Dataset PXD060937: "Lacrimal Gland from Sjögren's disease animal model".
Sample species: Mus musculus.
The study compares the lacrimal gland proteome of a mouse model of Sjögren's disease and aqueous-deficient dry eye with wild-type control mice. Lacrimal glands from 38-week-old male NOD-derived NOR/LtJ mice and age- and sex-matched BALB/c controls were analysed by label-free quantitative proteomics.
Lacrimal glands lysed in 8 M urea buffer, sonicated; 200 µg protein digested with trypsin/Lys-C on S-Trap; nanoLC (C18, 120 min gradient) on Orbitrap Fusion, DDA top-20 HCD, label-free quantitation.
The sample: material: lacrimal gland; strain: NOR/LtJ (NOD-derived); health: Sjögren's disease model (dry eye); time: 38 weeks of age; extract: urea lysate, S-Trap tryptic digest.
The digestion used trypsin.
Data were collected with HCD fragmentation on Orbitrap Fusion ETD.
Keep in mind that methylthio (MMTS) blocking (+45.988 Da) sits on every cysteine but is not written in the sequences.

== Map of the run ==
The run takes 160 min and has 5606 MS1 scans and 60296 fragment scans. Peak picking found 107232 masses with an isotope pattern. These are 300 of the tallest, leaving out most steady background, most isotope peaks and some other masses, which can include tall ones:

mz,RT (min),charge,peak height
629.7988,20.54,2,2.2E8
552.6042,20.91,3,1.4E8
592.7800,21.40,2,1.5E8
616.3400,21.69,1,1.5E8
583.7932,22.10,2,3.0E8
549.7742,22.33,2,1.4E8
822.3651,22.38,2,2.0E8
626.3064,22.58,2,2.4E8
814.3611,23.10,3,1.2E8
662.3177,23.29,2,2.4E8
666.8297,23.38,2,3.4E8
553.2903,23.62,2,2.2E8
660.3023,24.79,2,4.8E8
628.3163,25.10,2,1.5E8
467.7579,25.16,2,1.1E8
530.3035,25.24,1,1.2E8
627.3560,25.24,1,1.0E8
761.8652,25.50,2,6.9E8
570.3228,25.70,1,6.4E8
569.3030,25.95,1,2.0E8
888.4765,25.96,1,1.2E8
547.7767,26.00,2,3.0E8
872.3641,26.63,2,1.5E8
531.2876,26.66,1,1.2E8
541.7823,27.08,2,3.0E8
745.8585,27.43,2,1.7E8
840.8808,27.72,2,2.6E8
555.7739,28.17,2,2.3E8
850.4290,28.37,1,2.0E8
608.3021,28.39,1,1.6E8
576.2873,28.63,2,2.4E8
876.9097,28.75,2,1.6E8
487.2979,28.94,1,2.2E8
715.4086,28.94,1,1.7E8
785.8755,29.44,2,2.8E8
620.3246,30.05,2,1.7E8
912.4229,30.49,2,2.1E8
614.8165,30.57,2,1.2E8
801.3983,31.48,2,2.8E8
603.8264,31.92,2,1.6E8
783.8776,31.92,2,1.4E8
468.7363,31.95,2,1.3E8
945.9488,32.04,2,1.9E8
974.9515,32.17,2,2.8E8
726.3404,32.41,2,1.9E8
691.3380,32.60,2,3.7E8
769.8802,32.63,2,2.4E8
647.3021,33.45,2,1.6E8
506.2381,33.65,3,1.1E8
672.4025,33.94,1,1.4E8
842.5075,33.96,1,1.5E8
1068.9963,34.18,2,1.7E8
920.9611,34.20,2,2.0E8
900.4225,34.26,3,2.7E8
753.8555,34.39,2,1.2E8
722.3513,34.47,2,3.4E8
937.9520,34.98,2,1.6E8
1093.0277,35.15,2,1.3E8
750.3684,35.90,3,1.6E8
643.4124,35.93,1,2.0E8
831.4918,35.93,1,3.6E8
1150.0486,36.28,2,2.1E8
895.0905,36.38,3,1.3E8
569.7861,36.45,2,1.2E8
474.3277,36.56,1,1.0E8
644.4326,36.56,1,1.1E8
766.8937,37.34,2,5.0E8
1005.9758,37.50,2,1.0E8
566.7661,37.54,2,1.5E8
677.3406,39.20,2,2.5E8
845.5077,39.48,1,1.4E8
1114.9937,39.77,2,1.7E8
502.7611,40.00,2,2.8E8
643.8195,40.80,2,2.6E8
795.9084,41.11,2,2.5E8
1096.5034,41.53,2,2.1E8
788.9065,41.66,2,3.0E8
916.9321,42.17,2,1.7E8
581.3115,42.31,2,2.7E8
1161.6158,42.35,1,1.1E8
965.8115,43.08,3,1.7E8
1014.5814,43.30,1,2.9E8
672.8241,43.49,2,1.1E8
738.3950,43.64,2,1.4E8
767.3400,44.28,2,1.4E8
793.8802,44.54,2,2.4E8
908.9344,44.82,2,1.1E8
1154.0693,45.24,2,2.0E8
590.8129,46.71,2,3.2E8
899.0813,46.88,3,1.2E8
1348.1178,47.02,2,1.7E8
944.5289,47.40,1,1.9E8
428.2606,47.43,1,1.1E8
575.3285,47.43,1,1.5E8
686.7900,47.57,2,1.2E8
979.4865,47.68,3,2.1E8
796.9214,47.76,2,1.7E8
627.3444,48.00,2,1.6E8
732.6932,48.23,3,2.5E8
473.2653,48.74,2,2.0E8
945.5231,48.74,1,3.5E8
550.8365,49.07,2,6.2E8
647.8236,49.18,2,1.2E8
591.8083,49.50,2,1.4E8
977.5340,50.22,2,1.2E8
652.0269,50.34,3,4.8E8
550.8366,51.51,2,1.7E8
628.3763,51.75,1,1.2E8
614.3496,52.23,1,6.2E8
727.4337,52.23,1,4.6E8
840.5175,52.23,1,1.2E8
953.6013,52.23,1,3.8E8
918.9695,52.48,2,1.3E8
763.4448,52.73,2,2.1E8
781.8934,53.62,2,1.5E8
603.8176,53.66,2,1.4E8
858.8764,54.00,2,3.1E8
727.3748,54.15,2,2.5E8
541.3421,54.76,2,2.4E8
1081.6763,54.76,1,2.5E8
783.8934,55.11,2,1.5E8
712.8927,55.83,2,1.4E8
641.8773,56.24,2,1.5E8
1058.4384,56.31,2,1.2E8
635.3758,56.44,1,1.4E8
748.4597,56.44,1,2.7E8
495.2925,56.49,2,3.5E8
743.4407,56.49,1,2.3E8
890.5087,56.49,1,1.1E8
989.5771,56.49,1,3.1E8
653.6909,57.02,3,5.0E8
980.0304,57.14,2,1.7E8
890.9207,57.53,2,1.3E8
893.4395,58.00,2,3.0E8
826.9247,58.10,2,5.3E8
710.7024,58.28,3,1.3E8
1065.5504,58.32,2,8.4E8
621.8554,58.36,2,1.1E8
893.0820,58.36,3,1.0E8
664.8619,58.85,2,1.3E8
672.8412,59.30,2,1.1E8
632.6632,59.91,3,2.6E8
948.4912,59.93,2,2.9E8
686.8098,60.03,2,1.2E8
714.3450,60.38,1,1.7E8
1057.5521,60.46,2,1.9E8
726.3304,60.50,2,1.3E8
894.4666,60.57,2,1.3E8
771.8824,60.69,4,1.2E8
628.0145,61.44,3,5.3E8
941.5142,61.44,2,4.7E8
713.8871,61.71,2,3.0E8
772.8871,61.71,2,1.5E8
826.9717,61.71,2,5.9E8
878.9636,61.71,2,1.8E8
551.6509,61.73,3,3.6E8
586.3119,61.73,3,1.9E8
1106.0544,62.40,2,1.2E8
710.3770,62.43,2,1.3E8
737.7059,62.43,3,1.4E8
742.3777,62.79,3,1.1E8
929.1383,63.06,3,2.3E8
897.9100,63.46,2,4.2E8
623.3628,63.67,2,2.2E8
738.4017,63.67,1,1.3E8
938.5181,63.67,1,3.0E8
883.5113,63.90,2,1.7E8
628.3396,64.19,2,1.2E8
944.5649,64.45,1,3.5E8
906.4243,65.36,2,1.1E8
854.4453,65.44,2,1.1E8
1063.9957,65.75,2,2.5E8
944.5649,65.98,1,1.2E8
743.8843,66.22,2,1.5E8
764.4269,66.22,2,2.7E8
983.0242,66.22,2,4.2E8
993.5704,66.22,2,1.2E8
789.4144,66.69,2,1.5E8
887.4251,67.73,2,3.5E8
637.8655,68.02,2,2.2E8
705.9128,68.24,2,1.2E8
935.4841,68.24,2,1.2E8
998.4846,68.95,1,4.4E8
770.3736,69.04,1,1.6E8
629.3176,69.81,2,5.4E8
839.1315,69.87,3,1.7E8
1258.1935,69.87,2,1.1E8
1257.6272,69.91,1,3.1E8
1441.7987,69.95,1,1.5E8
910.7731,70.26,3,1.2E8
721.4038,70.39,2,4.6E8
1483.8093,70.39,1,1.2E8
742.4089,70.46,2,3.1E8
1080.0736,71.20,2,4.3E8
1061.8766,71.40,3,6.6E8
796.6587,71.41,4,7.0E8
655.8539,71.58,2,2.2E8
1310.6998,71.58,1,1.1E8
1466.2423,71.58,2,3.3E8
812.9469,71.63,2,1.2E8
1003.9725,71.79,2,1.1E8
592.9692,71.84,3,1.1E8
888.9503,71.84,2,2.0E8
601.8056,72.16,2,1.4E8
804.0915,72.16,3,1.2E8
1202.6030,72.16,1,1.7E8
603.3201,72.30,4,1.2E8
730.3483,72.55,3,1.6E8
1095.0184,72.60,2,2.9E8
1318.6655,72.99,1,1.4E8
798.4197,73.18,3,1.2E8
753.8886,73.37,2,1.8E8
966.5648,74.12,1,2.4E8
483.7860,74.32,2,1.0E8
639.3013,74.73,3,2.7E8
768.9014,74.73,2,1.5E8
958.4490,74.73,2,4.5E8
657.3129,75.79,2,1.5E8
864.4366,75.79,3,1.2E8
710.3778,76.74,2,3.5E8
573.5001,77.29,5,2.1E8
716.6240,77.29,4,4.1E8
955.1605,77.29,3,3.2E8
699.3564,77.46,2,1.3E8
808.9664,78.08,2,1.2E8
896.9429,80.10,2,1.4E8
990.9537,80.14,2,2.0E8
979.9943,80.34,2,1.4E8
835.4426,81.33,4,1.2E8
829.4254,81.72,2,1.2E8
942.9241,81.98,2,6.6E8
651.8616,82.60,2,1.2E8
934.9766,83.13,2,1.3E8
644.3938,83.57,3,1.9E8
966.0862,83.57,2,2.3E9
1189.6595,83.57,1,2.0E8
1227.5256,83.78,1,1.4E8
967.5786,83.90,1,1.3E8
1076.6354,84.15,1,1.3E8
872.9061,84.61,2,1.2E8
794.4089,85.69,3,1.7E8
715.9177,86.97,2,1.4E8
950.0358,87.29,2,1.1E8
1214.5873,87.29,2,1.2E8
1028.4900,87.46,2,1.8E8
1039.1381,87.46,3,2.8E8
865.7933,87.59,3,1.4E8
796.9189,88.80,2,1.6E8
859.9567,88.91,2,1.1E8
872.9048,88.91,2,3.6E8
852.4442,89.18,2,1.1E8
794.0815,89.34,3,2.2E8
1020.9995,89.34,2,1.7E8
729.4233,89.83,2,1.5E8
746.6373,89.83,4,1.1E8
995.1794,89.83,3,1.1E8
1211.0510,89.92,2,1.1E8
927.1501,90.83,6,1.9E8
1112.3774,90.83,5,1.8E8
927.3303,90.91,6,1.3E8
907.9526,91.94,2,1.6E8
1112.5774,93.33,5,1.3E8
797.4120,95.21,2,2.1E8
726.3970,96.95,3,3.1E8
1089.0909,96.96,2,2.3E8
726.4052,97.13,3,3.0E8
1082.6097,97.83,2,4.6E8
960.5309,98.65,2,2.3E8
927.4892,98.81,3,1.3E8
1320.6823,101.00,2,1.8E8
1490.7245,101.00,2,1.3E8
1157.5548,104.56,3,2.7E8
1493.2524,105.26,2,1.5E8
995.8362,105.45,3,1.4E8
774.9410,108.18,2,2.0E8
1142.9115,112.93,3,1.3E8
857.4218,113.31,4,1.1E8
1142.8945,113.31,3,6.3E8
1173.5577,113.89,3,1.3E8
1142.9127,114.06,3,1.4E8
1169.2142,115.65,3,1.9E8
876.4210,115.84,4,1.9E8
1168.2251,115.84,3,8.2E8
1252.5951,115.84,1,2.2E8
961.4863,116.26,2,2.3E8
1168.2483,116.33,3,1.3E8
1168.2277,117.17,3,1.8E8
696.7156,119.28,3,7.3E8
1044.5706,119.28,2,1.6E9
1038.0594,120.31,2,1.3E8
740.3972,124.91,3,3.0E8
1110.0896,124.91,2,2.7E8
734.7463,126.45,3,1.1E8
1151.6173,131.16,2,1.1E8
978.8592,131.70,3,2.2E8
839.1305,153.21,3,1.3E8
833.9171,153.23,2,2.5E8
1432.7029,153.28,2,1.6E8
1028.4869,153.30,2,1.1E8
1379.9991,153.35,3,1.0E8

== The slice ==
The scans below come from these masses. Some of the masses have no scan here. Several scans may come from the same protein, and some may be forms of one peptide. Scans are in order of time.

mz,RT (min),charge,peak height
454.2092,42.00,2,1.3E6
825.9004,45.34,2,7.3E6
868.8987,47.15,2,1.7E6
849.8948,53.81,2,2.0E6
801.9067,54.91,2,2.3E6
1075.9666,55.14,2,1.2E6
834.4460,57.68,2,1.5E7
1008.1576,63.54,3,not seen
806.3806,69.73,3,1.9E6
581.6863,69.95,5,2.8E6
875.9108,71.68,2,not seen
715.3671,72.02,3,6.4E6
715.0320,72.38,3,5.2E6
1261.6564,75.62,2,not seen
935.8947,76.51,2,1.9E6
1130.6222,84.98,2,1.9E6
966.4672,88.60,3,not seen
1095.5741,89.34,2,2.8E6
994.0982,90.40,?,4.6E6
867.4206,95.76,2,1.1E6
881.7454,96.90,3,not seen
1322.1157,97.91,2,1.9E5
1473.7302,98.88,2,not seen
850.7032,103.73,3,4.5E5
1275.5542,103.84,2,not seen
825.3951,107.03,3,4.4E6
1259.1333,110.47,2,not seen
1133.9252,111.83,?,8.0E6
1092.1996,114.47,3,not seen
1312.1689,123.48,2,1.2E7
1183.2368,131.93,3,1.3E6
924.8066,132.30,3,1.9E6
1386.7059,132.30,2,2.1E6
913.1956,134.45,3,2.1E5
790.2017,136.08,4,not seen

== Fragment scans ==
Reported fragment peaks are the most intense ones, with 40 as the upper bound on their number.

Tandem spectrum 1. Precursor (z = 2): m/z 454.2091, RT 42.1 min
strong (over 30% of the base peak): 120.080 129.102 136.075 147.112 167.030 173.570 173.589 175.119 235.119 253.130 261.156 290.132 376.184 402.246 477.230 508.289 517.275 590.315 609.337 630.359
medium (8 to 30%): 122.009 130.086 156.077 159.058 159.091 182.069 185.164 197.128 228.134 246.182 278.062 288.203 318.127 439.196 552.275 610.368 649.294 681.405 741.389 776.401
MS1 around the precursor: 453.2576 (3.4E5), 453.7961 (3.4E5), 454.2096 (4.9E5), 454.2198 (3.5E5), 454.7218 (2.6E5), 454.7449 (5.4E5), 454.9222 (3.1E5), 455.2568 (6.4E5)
Hits:
1) CQLDNLR [99%]
From: Receptor-type tyrosine-protein phosphatase C (Ptprc, P06800)
Fragment annotation: 122.009 -> a_1 | 175.119 -> y_1 | 278.062 -> b_2 | 288.203 -> y_2 | 402.246 -> y_3 | 517.275 -> y_4 | 630.359 -> y_5 | 741.389 -> y_6-NH3

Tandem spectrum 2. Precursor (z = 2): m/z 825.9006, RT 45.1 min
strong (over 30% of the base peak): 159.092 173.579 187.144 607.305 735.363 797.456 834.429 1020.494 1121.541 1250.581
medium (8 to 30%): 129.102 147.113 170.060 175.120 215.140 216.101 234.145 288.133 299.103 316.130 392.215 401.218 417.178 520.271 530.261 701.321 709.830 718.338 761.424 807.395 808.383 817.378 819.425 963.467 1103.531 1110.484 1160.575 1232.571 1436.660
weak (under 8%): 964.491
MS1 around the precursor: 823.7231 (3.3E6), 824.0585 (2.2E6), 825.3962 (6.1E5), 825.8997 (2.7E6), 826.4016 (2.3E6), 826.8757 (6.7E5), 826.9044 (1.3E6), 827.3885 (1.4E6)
Hits:
1) TLWETGEVQSQSASK [99%]
From: Lymphocyte-specific protein 1 (Lsp1, P19973)
Fragment annotation: 129.102 -> y_1-H2O | 147.113 -> y_1 | 159.092 -> imm W | 187.144 -> a_2 | 215.140 -> b_2 | 234.145 -> y_2 | 288.133 -> internal WE-CO | 316.130 -> internal WE | 392.215 -> y_4 | 401.218 -> b_3 | 417.178 -> internal WET | 520.271 -> y_5 | 530.261 -> b_4 | 607.305 -> y_6 | 709.830 -> y_13-H2O++ | 718.338 -> y_7-NH3 | 735.363 -> y_7 | 817.378 -> b_7 | 834.429 -> y_8 | 963.467 -> y_9 | 1020.494 -> y_10 | 1103.531 -> y_11-H2O | 1121.541 -> y_11 | 1232.571 -> y_12-H2O | 1250.581 -> y_12 | 1436.660 -> y_13

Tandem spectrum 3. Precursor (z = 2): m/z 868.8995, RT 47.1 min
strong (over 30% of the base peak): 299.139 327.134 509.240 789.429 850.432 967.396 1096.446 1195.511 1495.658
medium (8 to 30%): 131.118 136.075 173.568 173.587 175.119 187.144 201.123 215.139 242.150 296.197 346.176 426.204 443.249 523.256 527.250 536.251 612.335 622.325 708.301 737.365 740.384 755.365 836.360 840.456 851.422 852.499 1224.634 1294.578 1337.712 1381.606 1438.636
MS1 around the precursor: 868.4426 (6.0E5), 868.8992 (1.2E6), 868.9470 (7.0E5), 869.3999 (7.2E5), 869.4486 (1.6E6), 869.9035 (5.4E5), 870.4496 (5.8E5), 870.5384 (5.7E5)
Hits:
1) IQGGSVVEMQGDEMTR [99%]
From: Isocitrate dehydrogenase [NADP] cytoplasmic (Idh1, O88844)
Fragment annotation: 175.119 -> y_1 | 242.150 -> b_2 | 426.204 -> b_5-NH3 | 536.251 -> y_4 | 708.301 -> y_6 | 836.360 -> y_7 | 967.396 -> y_8 | 1096.446 -> y_9 | 1195.511 -> y_10 | 1294.578 -> y_11 | 1381.606 -> y_12 | 1438.636 -> y_13 | 1495.658 -> y_14

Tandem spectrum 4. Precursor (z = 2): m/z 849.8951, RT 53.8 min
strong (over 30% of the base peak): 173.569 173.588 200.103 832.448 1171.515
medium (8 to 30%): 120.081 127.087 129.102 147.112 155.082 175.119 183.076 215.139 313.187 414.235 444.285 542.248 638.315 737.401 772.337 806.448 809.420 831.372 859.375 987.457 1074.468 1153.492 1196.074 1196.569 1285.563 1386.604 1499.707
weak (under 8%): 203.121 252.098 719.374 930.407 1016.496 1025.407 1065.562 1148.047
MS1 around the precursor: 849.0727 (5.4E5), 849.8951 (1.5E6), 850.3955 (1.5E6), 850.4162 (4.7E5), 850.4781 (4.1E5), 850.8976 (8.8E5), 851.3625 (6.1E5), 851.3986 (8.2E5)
Hits:
1) AQITNPSGASTECFVK [99%]
From: Filamin-B (Flnb, Q80X90)
Fragment annotation: 120.081 -> imm F | 129.102 -> y_1-H2O | 147.112 -> y_1 | 183.076 -> b_2-NH3 | 200.103 -> b_2 | 215.139 -> internal IT | 313.187 -> b_3 | 414.235 -> b_4 | 542.248 -> y_4 | 772.337 -> y_6 | 859.375 -> y_7 | 930.407 -> y_8 | 1074.468 -> y_10 | 1153.492 -> y_11-H2O | 1171.515 -> y_11 | 1285.563 -> y_12 | 1386.604 -> y_13 | 1499.707 -> y_14

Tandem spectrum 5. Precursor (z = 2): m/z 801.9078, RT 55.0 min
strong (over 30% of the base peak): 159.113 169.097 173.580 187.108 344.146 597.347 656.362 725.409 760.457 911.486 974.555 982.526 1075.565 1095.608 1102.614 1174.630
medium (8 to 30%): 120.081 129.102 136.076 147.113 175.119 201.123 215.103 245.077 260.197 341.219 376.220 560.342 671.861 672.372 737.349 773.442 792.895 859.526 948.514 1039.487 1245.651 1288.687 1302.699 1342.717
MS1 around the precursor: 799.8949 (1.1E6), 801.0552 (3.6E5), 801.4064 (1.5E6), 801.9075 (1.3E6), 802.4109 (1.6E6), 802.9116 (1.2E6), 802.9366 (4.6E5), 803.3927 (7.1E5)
Hits:
1) MEPAVSSQAAIEELK [98%]
From: SH3 domain-containing kinase-binding protein 1 (Sh3kbp1, Q8R550)
Fragment annotation: 129.102 -> y_1-H2O | 147.113 -> y_1 | 260.197 -> y_2 | 671.861 -> y_13++ | 773.442 -> y_7 | 792.895 -> precursor-H2O++ | 1075.565 -> y_10 | 1174.630 -> y_11 | 1245.651 -> y_12 | 1342.717 -> y_13
Looks chimeric with: VDEYLAWQHTALR [z=2] - 175.119 -> y_1 | 215.103 -> b_2 | 344.146 -> b_3 | 597.347 -> y_5 | 725.409 -> y_6 | 911.486 -> y_7 | 982.526 -> y_8 | 1095.608 -> y_9

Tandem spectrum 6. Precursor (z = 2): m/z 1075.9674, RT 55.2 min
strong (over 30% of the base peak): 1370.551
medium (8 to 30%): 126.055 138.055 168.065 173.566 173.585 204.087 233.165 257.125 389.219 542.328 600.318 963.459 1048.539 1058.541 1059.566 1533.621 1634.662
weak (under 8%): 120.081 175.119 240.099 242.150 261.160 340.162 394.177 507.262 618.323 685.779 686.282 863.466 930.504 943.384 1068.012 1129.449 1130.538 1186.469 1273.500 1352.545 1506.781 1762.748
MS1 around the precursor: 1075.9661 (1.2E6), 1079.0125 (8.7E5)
Hits:
1) FIQQTYPSGGEEQAQYCR [99%]
From: Programmed cell death 6-interacting protein (Pdcd6ip, Q9WU78)
Fragment annotation: 120.081 -> imm F | 175.119 -> y_1 | 233.165 -> a_2 | 242.150 -> internal IQ | 257.125 -> internal QQ | 261.160 -> b_2 | 389.219 -> b_3 | 600.318 -> b_5-H2O | 618.323 -> b_5 | 685.779 -> y_12++ | 686.282 -> y_5 | 943.384 -> y_7 | 1129.449 -> y_9 | 1186.469 -> y_10 | 1273.500 -> y_11 | 1352.545 -> y_12-H2O | 1370.551 -> y_12 | 1533.621 -> y_13 | 1634.662 -> y_14 | 1762.748 -> y_15

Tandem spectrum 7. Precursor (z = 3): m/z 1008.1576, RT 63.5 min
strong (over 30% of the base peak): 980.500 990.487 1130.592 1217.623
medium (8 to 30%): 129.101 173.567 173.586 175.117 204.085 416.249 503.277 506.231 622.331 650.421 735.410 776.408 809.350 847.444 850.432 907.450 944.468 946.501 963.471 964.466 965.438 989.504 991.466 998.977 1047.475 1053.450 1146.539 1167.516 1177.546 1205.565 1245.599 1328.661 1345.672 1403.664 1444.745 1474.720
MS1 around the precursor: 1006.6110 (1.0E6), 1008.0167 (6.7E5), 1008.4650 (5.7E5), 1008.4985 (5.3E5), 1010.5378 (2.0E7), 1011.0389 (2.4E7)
Hits:
1) LSTPLQTNCTASESVVQSPSVATTASPATK [90%]
From: Aminoacyl tRNA synthase complex-interacting multifunctional protein 1 (Aimp1, P31230)
Fragment annotation: 129.101 -> y_1-H2O | 416.249 -> y_4 | 503.277 -> y_5 | 776.408 -> y_8 | 847.444 -> y_9 | 946.501 -> y_10 | 1130.592 -> y_12 | 1217.623 -> y_13 | 1328.661 -> y_14-NH3 | 1345.672 -> y_14 | 1444.745 -> y_15

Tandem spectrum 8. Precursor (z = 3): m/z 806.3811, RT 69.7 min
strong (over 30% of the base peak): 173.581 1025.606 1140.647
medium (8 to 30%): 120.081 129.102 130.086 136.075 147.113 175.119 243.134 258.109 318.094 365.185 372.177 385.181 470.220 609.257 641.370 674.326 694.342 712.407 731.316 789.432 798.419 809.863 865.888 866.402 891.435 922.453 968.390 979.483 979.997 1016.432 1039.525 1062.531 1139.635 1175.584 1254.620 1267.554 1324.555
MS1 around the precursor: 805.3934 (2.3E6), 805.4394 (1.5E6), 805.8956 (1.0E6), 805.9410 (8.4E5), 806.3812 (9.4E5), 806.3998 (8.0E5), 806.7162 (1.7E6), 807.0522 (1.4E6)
Hits:
1) AGSNMLLIGVHGPTTPCEEVSMK [90%]
From: Filamin-B (Flnb, Q80X90)
Fragment annotation: 129.102 -> y_1-H2O | 130.086 -> y_1-NH3 | 147.113 -> y_1 | 365.185 -> y_3 | 731.316 -> y_13++ | 865.888 -> y_16++ | 922.453 -> y_17++ | 968.390 -> y_8 | 1267.554 -> y_11 | 1324.555 -> y_12

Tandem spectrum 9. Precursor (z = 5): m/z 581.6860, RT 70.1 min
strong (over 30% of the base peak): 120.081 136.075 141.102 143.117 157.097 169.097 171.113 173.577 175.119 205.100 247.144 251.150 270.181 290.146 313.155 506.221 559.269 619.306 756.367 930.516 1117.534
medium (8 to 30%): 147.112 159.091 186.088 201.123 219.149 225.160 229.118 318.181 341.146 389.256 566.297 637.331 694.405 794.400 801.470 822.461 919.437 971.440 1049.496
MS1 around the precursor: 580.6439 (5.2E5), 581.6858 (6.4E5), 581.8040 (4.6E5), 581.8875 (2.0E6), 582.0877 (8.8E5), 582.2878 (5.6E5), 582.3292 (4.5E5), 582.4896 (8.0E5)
Hits:
1) APAVGQFWHVTDLHLDPTYHITDDR [90%]
From: Cyclic GMP-AMP phosphodiesterase SMPDL3A (Smpdl3a, P70158)
Fragment annotation: 120.081 -> imm F | 136.075 -> imm Y | 141.102 -> a_2 | 143.117 -> internal AV-CO | 157.097 -> internal VG | 159.091 -> imm W | 169.097 -> b_2 | 171.113 -> internal AV | 175.119 -> y_1 | 186.088 -> internal GQ | 201.123 -> internal VT | 229.118 -> internal DL | 251.150 -> internal LH | 290.146 -> y_2 | 506.221 -> y_4 | 559.269 -> y_9++ | 619.306 -> y_5 | 756.367 -> y_6 | 919.437 -> y_7 | 1117.534 -> y_9

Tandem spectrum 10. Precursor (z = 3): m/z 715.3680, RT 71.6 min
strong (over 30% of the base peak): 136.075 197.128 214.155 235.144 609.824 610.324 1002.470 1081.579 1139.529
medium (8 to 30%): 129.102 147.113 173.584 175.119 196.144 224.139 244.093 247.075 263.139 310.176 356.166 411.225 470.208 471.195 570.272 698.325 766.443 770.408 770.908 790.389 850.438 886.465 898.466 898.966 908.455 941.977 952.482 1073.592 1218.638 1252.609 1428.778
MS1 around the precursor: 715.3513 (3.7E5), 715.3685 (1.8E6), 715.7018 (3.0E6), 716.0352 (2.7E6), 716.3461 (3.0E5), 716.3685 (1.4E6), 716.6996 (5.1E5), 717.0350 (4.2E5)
Hits:
1) QLMDVEPIHSDILLETYK [90%]
From: Receptor-type tyrosine-protein phosphatase C (Ptprc, P06800)
Fragment annotation: 129.102 -> y_1-H2O | 136.075 -> imm Y | 147.113 -> y_1 | 214.155 -> a_2 | 224.139 -> b_2-H2O | 247.075 -> internal MD | 310.176 -> y_2 | 356.166 -> b_3-NH3 | 411.225 -> y_3 | 470.208 -> b_4-H2O | 471.195 -> b_4-NH3 | 609.824 -> y_10++ | 610.324 -> y_10++ isotope | 698.325 -> b_6-H2O | 766.443 -> y_6 | 770.408 -> y_13-H2O++ | 770.908 -> y_13-H2O++ isotope | 886.465 -> y_15++ | 908.455 -> b_8-H2O | 1081.579 -> y_9 | 1218.638 -> y_10 | 1428.778 -> y_12

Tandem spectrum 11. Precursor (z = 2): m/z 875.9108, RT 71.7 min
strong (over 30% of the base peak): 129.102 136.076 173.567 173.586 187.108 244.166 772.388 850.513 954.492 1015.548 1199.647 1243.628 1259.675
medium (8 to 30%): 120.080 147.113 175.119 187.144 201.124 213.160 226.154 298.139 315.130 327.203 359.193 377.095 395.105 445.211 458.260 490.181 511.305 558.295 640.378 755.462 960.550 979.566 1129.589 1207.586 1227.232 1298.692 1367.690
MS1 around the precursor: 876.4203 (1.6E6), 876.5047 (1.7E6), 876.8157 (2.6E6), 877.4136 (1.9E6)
Hits:
1) SGCTINNPAEFIVDPK [99%]
From: Filamin-B (Flnb, Q80X90)
Fragment annotation: 120.080 -> imm F | 129.102 -> y_1-H2O | 147.113 -> y_1 | 226.154 -> y_2-H2O | 244.166 -> y_2 | 298.139 -> internal PAE | 359.193 -> y_3 | 377.095 -> b_4-H2O | 395.105 -> b_4 | 445.211 -> internal PAEF | 458.260 -> y_4 | 490.181 -> b_5-H2O | 558.295 -> internal PAEFI | 1015.548 -> y_9 | 1129.589 -> y_10 | 1243.628 -> y_11

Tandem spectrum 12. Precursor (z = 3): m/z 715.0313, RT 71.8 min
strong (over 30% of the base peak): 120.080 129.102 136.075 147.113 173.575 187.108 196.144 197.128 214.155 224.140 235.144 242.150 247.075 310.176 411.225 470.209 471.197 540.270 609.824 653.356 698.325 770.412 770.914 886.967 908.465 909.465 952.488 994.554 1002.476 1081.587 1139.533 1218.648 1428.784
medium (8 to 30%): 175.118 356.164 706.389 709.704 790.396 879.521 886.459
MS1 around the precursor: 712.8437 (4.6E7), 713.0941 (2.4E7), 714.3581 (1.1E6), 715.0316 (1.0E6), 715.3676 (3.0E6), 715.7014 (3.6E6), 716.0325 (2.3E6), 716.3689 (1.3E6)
Compared with scan 10, the neutral mass is about 1.01 Da lighter. Shared peaks include that scan's y_1, y_2, y_3, y_9, y_10, y_10++, y_12 and y_15++.
Hits:
1) (-17.03)-QLM(+15.99)DVEPIHSDILLETYK [90%]
From: Receptor-type tyrosine-protein phosphatase C (Ptprc, P06800)
Fragment annotation: 129.102 -> y_1-H2O | 136.075 -> imm Y | 147.113 -> y_1 | 197.128 -> a_2 | 310.176 -> y_2 | 411.225 -> y_3 | 540.270 -> y_4 | 609.824 -> y_10++ | 653.356 -> y_5 | 706.389 -> y_12-NH3++ | 770.412 -> y_13-H2O++ | 770.914 -> y_13-H2O++ isotope | 879.521 -> y_7 | 886.459 -> y_15++ | 886.967 -> y_15++ isotope | 994.554 -> y_8 | 1081.587 -> y_9 | 1218.648 -> y_10 | 1428.784 -> y_12

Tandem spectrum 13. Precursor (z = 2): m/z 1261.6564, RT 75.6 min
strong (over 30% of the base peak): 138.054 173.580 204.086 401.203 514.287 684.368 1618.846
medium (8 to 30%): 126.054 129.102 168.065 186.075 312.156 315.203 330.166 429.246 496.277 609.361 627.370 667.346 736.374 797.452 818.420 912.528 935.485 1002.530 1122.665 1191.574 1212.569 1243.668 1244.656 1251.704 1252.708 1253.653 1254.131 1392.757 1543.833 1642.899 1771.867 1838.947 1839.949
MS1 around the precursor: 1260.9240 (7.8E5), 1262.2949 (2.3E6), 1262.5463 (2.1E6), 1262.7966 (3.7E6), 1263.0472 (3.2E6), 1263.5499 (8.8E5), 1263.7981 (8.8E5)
Hits:
1) DTIALLCKPEPELNAAIPSANPAK [90%]
From: Programmed cell death 6-interacting protein (Pdcd6ip, Q9WU78)
Fragment annotation: 129.102 -> y_1-H2O | 312.156 -> b_3-H2O | 315.203 -> y_3 | 330.166 -> b_3 | 401.203 -> b_4 | 429.246 -> y_4 | 496.277 -> b_5-H2O | 514.287 -> b_5 | 609.361 -> b_6-H2O | 627.370 -> b_6 | 667.346 -> y_7-NH3 | 684.368 -> y_7 | 797.452 -> y_8 | 1392.757 -> y_14 | 1618.846 -> y_16 | 1838.947 -> b_17 | 1839.949 -> b_17 isotope

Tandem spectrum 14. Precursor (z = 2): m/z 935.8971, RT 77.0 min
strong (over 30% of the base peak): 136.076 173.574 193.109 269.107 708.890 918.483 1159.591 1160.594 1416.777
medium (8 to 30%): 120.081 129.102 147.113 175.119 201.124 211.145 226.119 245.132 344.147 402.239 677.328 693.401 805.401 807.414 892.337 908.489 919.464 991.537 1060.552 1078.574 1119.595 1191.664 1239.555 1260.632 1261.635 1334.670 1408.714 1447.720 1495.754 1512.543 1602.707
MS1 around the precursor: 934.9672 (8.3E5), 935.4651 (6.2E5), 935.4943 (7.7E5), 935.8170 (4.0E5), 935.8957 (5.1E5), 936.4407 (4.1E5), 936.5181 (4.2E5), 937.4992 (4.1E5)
Hits:
1) HMSEFMECNLDELVK [90%]
From: Proteasome subunit alpha type-1 (Psma1, Q9R1P4)
Fragment annotation: 120.081 -> imm F | 129.102 -> y_1-H2O | 147.113 -> y_1 | 269.107 -> b_2 | 892.337 -> b_7 | 1239.555 -> y_10 | 1512.543 -> b_12 | 1602.707 -> y_13

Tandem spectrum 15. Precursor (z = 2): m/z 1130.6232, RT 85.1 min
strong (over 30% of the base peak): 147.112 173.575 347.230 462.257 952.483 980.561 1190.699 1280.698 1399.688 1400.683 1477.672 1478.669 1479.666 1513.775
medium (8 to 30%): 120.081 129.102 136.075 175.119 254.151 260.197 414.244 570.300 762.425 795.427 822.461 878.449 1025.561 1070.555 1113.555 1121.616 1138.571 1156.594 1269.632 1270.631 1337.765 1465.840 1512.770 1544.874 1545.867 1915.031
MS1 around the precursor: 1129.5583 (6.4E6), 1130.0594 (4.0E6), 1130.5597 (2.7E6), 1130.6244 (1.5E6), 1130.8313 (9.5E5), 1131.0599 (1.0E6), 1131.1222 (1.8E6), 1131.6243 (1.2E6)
Hits:
1) VGTRPINLEPIFQGYIDSLK [90%]
From: Keratin, type II cytoskeletal 2 epidermal (KRT2, P35908, Homo sapiens) (or a close relative), a common contaminant
Fragment annotation: 120.081 -> imm F | 129.102 -> a_2 | 136.075 -> imm Y | 147.112 -> y_1 | 260.197 -> y_2 | 347.230 -> y_3 | 414.244 -> b_4 | 462.257 -> y_4 | 795.427 -> y_7 | 980.561 -> b_9 | 1070.555 -> y_9 | 1121.616 -> precursor-H2O++ | 1190.699 -> b_11 | 1280.698 -> y_11 | 1337.765 -> b_12 | 1465.840 -> b_13

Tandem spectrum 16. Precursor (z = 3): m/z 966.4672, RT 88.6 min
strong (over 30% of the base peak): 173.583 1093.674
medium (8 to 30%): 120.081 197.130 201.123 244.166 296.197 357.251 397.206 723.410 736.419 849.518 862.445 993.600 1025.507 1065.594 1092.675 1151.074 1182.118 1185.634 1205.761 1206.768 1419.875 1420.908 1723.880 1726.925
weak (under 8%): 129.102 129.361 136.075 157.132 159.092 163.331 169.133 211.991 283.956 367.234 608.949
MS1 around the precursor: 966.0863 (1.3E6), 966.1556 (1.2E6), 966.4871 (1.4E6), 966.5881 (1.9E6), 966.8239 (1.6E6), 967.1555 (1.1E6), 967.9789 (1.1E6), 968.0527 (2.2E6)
Hits: unknown

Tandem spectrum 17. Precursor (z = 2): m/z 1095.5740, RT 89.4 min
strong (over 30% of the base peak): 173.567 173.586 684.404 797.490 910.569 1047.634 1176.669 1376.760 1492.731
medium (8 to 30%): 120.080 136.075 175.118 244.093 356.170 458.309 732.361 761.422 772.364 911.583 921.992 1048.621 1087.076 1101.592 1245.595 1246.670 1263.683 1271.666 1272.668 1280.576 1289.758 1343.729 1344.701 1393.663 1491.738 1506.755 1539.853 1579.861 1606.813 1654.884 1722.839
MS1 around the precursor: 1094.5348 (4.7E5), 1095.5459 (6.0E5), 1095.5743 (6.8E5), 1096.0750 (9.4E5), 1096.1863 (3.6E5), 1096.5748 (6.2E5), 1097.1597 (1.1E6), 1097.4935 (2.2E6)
Hits:
1) FSISTDYSLEHILPELGIR [99%]
From: Serine protease inhibitor A3G (Serpina3g, Q5I2A0) (or a close relative)
Fragment annotation: 120.080 -> imm F | 136.075 -> imm Y | 175.118 -> y_1 | 458.309 -> y_4 | 684.404 -> y_6 | 761.422 -> y_13-H2O++ | 797.490 -> y_7 | 910.569 -> y_8 | 921.992 -> y_16++ | 1047.634 -> y_9 | 1087.076 -> precursor-NH3++ | 1176.669 -> y_10 | 1280.576 -> b_11 | 1289.758 -> y_11 | 1393.663 -> b_12 | 1506.755 -> b_13 | 1539.853 -> y_13 | 1654.884 -> y_14

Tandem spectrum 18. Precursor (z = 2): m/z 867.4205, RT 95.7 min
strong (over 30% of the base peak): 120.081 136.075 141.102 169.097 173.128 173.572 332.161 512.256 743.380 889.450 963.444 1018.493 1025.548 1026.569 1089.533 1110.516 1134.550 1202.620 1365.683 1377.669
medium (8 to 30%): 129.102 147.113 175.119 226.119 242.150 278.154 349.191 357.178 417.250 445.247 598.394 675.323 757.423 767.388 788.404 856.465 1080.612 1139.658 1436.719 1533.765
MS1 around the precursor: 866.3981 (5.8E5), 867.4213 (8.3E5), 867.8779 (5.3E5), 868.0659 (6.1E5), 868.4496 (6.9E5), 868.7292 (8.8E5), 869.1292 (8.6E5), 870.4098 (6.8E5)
Hits:
1) (+42.01)-AGVSPAVFGCPDVTLGR [90%]
From: Serine protease inhibitor A3G (Serpina3g, Q5I2A0) (or a close relative)
Fragment annotation: 120.081 -> imm F | 175.119 -> y_1 | 242.150 -> a_3 | 357.178 -> b_4 | 757.423 -> y_7 | 963.444 -> y_9 | 1110.516 -> y_10 | 1377.669 -> y_13
Looks chimeric with: SIPAYLAETLYYAMK [z=2] - 147.113 -> y_1 | 278.154 -> y_2 | 349.191 -> y_3 | 512.256 -> y_4 | 675.323 -> y_5 | 788.404 -> y_6 | 889.450 -> y_7 | 1018.493 -> y_8 | 1089.533 -> y_9 | 1202.620 -> y_10 | 1365.683 -> y_11 | 1436.719 -> y_12 | 1533.765 -> y_13

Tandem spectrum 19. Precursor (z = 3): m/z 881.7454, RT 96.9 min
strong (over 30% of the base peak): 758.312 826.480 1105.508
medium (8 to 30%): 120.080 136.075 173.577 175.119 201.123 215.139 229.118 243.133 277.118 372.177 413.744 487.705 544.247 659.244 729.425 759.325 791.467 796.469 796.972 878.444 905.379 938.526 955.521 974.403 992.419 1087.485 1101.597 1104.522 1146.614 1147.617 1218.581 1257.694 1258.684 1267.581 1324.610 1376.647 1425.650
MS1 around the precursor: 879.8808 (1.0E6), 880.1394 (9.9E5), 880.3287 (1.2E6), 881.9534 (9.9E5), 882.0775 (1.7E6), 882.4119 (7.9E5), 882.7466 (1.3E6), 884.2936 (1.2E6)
Hits:
1) HGGEDYVFSLLTGYCEPPTGVSLR [99%]
From: Cytochrome c1, heme protein, mitochondrial (Cyc1, Q9D0M3)
Fragment annotation: 120.080 -> imm F | 136.075 -> imm Y | 175.119 -> y_1 | 201.123 -> internal SL | 215.139 -> internal LT | 413.744 -> y_8++ | 487.705 -> b_9-H2O++ | 544.247 -> b_10-H2O++ | 659.244 -> b_6 | 729.425 -> y_7 | 758.312 -> b_7 | 826.480 -> y_8 | 905.379 -> b_8 | 955.521 -> y_9 | 974.403 -> b_9-H2O | 992.419 -> b_9 | 1087.485 -> b_10-H2O | 1104.522 -> y_10 | 1105.508 -> b_10 | 1218.581 -> b_11 | 1267.581 -> y_11 | 1324.610 -> y_12 | 1376.647 -> b_13 | 1425.650 -> y_13

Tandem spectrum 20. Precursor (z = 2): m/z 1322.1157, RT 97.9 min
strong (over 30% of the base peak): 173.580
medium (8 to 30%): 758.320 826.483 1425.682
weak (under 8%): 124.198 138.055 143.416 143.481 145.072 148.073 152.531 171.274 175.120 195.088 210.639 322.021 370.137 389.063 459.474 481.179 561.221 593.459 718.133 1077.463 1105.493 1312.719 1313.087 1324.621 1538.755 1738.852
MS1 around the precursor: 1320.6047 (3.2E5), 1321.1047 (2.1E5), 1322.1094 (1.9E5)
The same neutral mass as scan 19, in a different charge state. Recurring here: that scan's b_7, b_10, y_1, y_8 and y_12.
Hits:
1) HGGEDYVFSLLTGYCEPPTGVSLR [90%]
From: Cytochrome c1, heme protein, mitochondrial (Cyc1, Q9D0M3)
Fragment annotation: 175.120 -> y_1 | 195.088 -> b_2 | 758.320 -> b_7 | 826.483 -> y_8 | 1105.493 -> b_10 | 1313.087 -> precursor-H2O++ | 1324.621 -> y_12 | 1425.682 -> y_13 | 1538.755 -> y_14 | 1738.852 -> y_16

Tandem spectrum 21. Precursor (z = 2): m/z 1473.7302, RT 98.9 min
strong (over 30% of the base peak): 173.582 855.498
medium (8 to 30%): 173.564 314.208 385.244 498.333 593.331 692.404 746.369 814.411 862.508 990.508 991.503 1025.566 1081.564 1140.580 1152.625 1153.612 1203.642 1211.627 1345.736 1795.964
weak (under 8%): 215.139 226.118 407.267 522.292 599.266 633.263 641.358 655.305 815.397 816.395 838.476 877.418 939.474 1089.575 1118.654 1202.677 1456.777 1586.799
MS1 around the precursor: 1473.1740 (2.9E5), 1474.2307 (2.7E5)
Hits: no peptide assigned

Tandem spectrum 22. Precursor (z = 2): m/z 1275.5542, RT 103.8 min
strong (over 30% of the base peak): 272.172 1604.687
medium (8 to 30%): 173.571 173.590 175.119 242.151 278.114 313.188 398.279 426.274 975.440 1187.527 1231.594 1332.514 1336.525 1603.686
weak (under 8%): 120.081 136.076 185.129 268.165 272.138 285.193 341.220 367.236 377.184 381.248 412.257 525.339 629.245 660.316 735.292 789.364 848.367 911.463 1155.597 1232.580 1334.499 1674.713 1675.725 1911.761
Hits:
1) ALGALVDSCAPGLCPDWESWDPR [99%]
From: Filamin-B (Flnb, Q80X90)
Fragment annotation: 175.119 -> y_1 | 185.129 -> b_2 | 242.151 -> b_3 | 268.165 -> internal PGL | 272.172 -> y_2 | 285.193 -> a_4 | 313.188 -> b_4 | 341.220 -> internal GALV | 398.279 -> a_5 | 426.274 -> b_5 | 525.339 -> b_6 | 629.245 -> internal PGLCPD | 660.316 -> y_5 | 789.364 -> y_6 | 975.440 -> y_7 | 1187.527 -> y_9 | 1336.525 -> y_10 | 1603.686 -> y_13 | 1604.687 -> y_13 isotope | 1674.713 -> y_14 | 1675.725 -> y_14 isotope

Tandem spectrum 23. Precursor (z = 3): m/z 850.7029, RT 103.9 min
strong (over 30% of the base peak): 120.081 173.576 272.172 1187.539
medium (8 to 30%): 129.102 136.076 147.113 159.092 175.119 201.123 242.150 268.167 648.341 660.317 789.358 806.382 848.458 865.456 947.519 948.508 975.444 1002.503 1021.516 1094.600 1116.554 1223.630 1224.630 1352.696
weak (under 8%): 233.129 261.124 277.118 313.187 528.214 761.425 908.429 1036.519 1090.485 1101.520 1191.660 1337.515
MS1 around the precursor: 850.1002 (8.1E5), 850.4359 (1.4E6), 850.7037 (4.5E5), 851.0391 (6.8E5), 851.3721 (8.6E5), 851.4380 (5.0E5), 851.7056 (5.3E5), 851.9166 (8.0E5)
The same neutral mass as scan 22, in a different charge state and at about the same time. Recurring here: scan 22's b_3, b_4, y_1, y_2, y_5, y_6 and y_7.
Hits:
1) ALGALVDSCAPGLCPDWESWDPR [90%]
From: Filamin-B (Flnb, Q80X90)
Fragment annotation: 159.092 -> imm W | 175.119 -> y_1 | 242.150 -> b_3 | 268.167 -> internal PGL | 272.172 -> y_2 | 313.187 -> b_4 | 528.214 -> internal PDWE | 660.317 -> y_5 | 789.358 -> y_6 | 975.444 -> y_7 | 1101.520 -> b_12

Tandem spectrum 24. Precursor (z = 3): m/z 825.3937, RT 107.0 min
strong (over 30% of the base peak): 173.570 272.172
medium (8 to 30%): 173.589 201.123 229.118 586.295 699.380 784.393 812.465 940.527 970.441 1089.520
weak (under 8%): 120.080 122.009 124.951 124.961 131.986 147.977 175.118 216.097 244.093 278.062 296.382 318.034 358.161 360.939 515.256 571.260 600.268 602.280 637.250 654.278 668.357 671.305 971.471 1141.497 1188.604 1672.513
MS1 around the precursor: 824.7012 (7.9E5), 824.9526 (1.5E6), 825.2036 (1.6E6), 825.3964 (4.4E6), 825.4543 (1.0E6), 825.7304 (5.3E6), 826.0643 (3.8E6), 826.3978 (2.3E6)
Hits:
1) DLENQALDATSQVCQILAQDPR [99%]
From: Uncharacterized protein (A0ABJ3HPG1)
Fragment annotation: 175.118 -> y_1 | 201.123 -> a_2 | 216.097 -> internal SQ | 229.118 -> b_2 | 244.093 -> internal EN | 272.172 -> y_2 | 278.062 -> internal CQ | 358.161 -> b_3 | 515.256 -> y_4 | 586.295 -> y_5 | 600.268 -> b_5 | 654.278 -> b_6-NH3 | 671.305 -> b_6 | 699.380 -> y_6 | 784.393 -> b_7 | 812.465 -> y_7 | 940.527 -> y_8 | 970.441 -> b_9 | 1089.520 -> y_9 | 1141.497 -> b_11-NH3 | 1188.604 -> y_10

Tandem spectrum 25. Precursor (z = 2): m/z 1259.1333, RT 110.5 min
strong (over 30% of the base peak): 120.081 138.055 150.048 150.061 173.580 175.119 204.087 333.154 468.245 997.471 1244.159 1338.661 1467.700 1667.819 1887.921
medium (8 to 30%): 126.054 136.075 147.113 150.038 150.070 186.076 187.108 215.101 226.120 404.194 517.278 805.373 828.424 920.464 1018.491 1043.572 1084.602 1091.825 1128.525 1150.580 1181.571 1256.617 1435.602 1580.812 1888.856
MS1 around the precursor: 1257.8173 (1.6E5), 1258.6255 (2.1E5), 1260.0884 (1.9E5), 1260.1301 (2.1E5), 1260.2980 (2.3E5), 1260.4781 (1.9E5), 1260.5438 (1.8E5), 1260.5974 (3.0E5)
Hits:
1) NFAALLGYSIEPIMLYQDMTAR [99%]
From: von Willebrand factor A domain-containing protein 8 (Vwa8, Q8CC88)
Fragment annotation: 120.081 -> imm F | 136.075 -> imm Y | 175.119 -> y_1 | 333.154 -> b_3 | 404.194 -> b_4 | 517.278 -> b_5 | 920.464 -> b_9-NH3 | 997.471 -> y_8 | 1128.525 -> y_9 | 1338.661 -> y_11 | 1467.700 -> y_12 | 1580.812 -> y_13 | 1667.819 -> y_14 | 1887.921 -> y_16

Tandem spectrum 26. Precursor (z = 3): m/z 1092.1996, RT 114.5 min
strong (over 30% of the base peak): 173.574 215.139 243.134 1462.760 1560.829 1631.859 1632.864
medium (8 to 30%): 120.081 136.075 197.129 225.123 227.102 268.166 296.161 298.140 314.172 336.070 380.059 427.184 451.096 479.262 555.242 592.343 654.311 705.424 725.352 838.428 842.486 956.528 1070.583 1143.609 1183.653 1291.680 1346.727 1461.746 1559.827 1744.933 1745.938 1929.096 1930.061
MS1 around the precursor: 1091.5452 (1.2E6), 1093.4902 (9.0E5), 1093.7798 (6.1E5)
Hits:
1) ELACDDPEAEQVALLAVDYLNNHLLQGFK [99%]
From: Alpha-2-HS-glycoprotein (Ahsg, P29699)
Fragment annotation: 120.081 -> imm F | 136.075 -> imm Y | 215.139 -> a_2 | 225.123 -> b_2-H2O | 227.102 -> internal PE | 243.134 -> b_2 | 296.161 -> b_3-H2O | 298.140 -> internal PEA | 314.172 -> b_3 | 336.070 -> internal ACD | 380.059 -> internal CDD | 427.184 -> internal PEAE | 451.096 -> internal ACDD | 479.262 -> y_4 | 555.242 -> internal PEAEQ | 592.343 -> y_5 | 654.311 -> internal PEAEQV | 705.424 -> y_6 | 842.486 -> y_7 | 956.528 -> y_8 | 1070.583 -> y_9 | 1183.653 -> y_10 | 1291.680 -> y_23++ | 1346.727 -> y_11 | 1461.746 -> y_12 | 1462.760 -> y_12 isotope | 1560.829 -> y_13 | 1631.859 -> y_14 | 1632.864 -> y_14 isotope | 1744.933 -> y_15 | 1745.938 -> y_15 isotope | 1929.096 -> y_17

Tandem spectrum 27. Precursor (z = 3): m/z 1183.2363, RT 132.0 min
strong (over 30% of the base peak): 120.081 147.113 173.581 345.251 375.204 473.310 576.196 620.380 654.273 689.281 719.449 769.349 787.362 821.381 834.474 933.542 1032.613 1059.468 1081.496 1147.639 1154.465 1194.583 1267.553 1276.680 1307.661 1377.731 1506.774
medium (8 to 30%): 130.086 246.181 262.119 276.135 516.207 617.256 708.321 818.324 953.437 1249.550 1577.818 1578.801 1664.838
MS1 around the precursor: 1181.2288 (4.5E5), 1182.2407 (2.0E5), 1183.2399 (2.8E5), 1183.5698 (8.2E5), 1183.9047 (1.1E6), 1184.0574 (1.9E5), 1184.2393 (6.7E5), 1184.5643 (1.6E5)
Hits:
1) DGSQQTGLFCALFNLLESAETEDVVDVFQVVK [99%]
From: Receptor-type tyrosine-protein phosphatase C (Ptprc, P06800)
Fragment annotation: 120.081 -> imm F | 130.086 -> y_1-NH3 | 147.113 -> y_1 | 246.181 -> y_2 | 262.119 -> internal FN | 276.135 -> internal FQ | 345.251 -> y_3 | 375.204 -> internal LFN | 473.310 -> y_4 | 516.207 -> b_5 | 617.256 -> b_6 | 620.380 -> y_5 | 719.449 -> y_6 | 769.349 -> b_8-H2O | 787.362 -> b_8 | 834.474 -> y_7 | 933.542 -> y_8 | 1032.613 -> y_9 | 1147.639 -> y_10 | 1154.465 -> b_11 | 1249.550 -> b_12-H2O | 1267.553 -> b_12 | 1276.680 -> y_11 | 1377.731 -> y_12 | 1506.774 -> y_13 | 1577.818 -> y_14 | 1664.838 -> y_15

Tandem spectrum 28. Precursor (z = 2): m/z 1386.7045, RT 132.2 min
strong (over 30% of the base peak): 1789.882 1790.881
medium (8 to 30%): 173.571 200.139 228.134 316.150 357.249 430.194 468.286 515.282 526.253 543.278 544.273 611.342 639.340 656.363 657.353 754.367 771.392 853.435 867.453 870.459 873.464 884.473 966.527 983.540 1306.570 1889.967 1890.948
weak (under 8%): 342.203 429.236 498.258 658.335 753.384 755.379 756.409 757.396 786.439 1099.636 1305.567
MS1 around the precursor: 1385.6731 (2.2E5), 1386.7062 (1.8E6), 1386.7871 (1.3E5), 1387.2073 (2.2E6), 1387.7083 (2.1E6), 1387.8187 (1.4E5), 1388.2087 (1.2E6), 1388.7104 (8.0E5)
Hits:
1) NLSDLIDLVPSLCEDLLSSVDQPLK [90%]
From: F-actin-capping protein subunit beta (Capzb, P47757)
Fragment annotation: 200.139 -> a_2 | 228.134 -> b_2 | 316.150 -> internal LSD | 342.203 -> internal DLI | 357.249 -> y_3 | 429.236 -> internal LSDL | 430.194 -> b_4 | 468.286 -> y_4-NH3 | 515.282 -> a_5 | 526.253 -> b_5-NH3 | 543.278 -> b_5 | 639.340 -> b_6-NH3 | 656.363 -> b_6 | 753.384 -> b_7-H2O | 754.367 -> b_7-NH3 | 771.392 -> b_7 | 786.439 -> y_7 | 867.453 -> b_8-NH3 | 873.464 -> y_8 | 884.473 -> b_8 | 966.527 -> b_9-NH3 | 983.540 -> b_9 | 1099.636 -> y_10 | 1789.882 -> y_16 | 1790.881 -> y_16 isotope

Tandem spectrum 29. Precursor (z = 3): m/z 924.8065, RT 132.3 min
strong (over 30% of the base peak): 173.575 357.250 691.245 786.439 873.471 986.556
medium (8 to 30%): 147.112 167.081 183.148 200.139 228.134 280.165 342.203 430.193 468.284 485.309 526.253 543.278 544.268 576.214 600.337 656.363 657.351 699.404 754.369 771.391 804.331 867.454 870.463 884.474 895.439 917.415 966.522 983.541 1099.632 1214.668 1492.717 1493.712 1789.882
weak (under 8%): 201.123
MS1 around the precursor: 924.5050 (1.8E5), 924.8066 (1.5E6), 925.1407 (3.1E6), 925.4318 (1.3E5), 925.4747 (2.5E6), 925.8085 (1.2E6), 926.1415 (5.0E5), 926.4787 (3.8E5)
Same neutral mass as scan 28, at another charge and at about the same time. Shared peaks include scan 28's b_7, b_8, b_9, y_3, y_7, y_8, y_10 and y_16.
Hits:
1) NLSDLIDLVPSLCEDLLSSVDQPLK [99%]
From: F-actin-capping protein subunit beta (Capzb, P47757)
Fragment annotation: 147.112 -> y_1 | 200.139 -> a_2 | 201.123 -> internal LS | 228.134 -> b_2 | 342.203 -> internal DLI | 357.250 -> y_3 | 430.193 -> b_4 | 468.284 -> y_4-NH3 | 485.309 -> y_4 | 526.253 -> b_5-NH3 | 543.278 -> b_5 | 576.214 -> internal PSLCE | 600.337 -> y_5 | 656.363 -> b_6 | 691.245 -> internal PSLCED | 699.404 -> y_6 | 754.369 -> b_7-NH3 | 771.391 -> b_7 | 786.439 -> y_7 | 867.454 -> b_8-NH3 | 873.471 -> y_8 | 884.474 -> b_8 | 895.439 -> y_16++ | 966.522 -> b_9-NH3 | 983.541 -> b_9 | 986.556 -> y_9 | 1099.632 -> y_10 | 1214.668 -> y_11 | 1492.717 -> y_13 | 1493.712 -> y_13 isotope | 1789.882 -> y_16

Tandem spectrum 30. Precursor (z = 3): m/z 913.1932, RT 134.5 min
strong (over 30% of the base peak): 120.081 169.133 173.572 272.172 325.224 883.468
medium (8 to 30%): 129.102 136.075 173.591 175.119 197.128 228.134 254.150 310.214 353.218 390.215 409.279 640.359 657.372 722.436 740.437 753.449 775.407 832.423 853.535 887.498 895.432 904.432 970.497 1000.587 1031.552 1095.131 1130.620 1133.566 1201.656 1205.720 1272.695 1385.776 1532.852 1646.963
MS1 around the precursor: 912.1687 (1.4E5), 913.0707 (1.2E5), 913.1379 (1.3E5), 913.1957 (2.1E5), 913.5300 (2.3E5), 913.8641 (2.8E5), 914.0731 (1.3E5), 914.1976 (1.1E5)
Hits:
1) VGPVPVLVMSLLFIAAVFMLHIWGK [98%]
From: Protein transport protein Sec61 subunit beta (Sec61b, Q9CQS8)
Fragment annotation: 120.081 -> imm F | 129.102 -> a_2 | 254.150 -> b_3 | 310.214 -> internal PVL | 325.224 -> a_4 | 353.218 -> b_4 | 390.215 -> y_3 | 409.279 -> internal VPVL | 640.359 -> y_5 | 753.449 -> y_6 | 1031.552 -> y_8 | 1095.131 -> y_19++ | 1130.620 -> y_9 | 1201.656 -> y_10 | 1205.720 -> b_12 | 1272.695 -> y_11 | 1385.776 -> y_12 | 1532.852 -> y_13

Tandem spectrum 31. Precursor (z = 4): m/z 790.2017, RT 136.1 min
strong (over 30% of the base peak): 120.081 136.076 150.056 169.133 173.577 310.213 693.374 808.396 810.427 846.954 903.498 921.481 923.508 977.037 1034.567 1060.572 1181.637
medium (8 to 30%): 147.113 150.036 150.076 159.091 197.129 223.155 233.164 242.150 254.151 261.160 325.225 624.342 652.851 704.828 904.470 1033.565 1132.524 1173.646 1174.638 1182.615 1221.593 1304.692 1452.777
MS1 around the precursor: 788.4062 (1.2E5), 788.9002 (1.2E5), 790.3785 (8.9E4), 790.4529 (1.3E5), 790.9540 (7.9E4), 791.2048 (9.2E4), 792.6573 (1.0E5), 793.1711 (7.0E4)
Against scan 30, the neutral mass is about 420.22 Da heavier. Recurring here: scan 30's b_3. Shifted by that mass: scan 30's y_3 to 810.427 (y_6 here), y_5 to 1060.572 (y_8 here), y_6 to 1173.646 (y_9 here).
Hits:
1) VGPVPVLVMSLLFIAAVFMLHIWGKYTR [90%]
From: Protein transport protein Sec61 subunit beta (Sec61b, Q9CQS8)
Fragment annotation: 120.081 -> imm F | 136.076 -> imm Y | 159.091 -> imm W | 169.133 -> internal PV-CO | 197.129 -> internal PV | 233.164 -> internal LF-CO | 242.150 -> internal AAV | 254.151 -> b_3 | 261.160 -> internal LF | 310.213 -> internal PVL | 624.342 -> y_5 | 652.851 -> y_10++ | 810.427 -> y_6 | 846.954 -> y_14++ | 903.498 -> y_15++ | 923.508 -> y_7 | 977.037 -> y_16++ | 1033.565 -> y_17++ | 1060.572 -> y_8 | 1173.646 -> y_9 | 1304.692 -> y_10

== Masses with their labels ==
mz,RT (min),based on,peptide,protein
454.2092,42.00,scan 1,CQLDNLR,Ptprc
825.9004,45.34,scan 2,TLWETGEVQSQSASK,Lsp1
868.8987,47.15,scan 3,IQGGSVVEMQGDEMTR,Idh1
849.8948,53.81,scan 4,AQITNPSGASTECFVK,Flnb
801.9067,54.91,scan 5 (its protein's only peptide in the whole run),MEPAVSSQAAIEELK,Sh3kbp1 (rests on one peptide)
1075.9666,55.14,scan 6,FIQQTYPSGGEEQAQYCR,Pdcd6ip
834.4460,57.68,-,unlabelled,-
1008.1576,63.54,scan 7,LSTPLQTNCTASESVVQSPSVATTASPATK,Aimp1
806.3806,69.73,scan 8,AGSNMLLIGVHGPTTPCEEVSMK,Flnb
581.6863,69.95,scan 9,APAVGQFWHVTDLHLDPTYHITDDR,Smpdl3a
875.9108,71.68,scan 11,SGCTINNPAEFIVDPK,Flnb
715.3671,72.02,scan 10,QLMDVEPIHSDILLETYK,Ptprc
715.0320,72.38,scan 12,(-17.03)-QLM(+15.99)DVEPIHSDILLETYK,Ptprc
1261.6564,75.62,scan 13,DTIALLCKPEPELNAAIPSANPAK,Pdcd6ip
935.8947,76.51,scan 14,HMSEFMECNLDELVK,Psma1
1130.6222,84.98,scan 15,VGTRPINLEPIFQGYIDSLK,"KRT2 of Homo sapiens (or a close relative), a contaminant"
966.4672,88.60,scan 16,unlabelled,-
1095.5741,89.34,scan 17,FSISTDYSLEHILPELGIR,Serpina3g (or a close relative)
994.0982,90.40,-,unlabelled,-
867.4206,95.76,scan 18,(+42.01)-AGVSPAVFGCPDVTLGR,Serpina3g (or a close relative)
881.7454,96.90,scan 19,HGGEDYVFSLLTGYCEPPTGVSLR,Cyc1
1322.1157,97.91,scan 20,HGGEDYVFSLLTGYCEPPTGVSLR,Cyc1
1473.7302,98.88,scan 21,unlabelled,-
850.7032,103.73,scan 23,ALGALVDSCAPGLCPDWESWDPR,Flnb
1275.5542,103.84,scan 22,ALGALVDSCAPGLCPDWESWDPR,Flnb
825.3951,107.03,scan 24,DLENQALDATSQVCQILAQDPR,Uncharacterized protein (A0ABJ3HPG1)
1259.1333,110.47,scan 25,NFAALLGYSIEPIMLYQDMTAR,Vwa8
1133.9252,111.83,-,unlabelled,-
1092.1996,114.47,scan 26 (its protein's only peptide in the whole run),ELACDDPEAEQVALLAVDYLNNHLLQGFK,Ahsg (rests on one peptide)
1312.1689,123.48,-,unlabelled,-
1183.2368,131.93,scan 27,DGSQQTGLFCALFNLLESAETEDVVDVFQVVK,Ptprc
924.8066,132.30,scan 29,NLSDLIDLVPSLCEDLLSSVDQPLK,Capzb
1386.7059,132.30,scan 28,NLSDLIDLVPSLCEDLLSSVDQPLK,Capzb
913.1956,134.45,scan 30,VGPVPVLVMSLLFIAAVFMLHIWGK,Sec61b
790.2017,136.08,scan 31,VGPVPVLVMSLLFIAAVFMLHIWGKYTR,Sec61b

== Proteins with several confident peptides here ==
- Scans 1, 10, 12 and 27: 3 peptides of Receptor-type tyrosine-protein phosphatase C (Ptprc, P06800). These scans cover residues 339-345, 615-632 and 1159-1190 of its 1293 residues.
- Scans 4, 8, 11, 22 and 23: 4 peptides of Filamin-B (Flnb, Q80X90). These scans cover residues 170-192, 658-673, 1268-1283 and 2540-2562 of its 2602 residues.
- Scans 6 and 13: 2 peptides of Programmed cell death 6-interacting protein (Pdcd6ip, Q9WU78). These scans cover residues 24-41 and 518-541 of its 869 residues.
- Scans 17 and 18: 2 peptides of Serine protease inhibitor A3G (Serpina3g, Q5I2A0). These scans cover residues 2-18 and 304-322 of its 440 residues. Each could also come from a close relative.
- Scans 30 and 31: 2 peptides of Protein transport protein Sec61 subunit beta (Sec61b, Q9CQS8). These scans cover residues 68-95 of its 96 residues.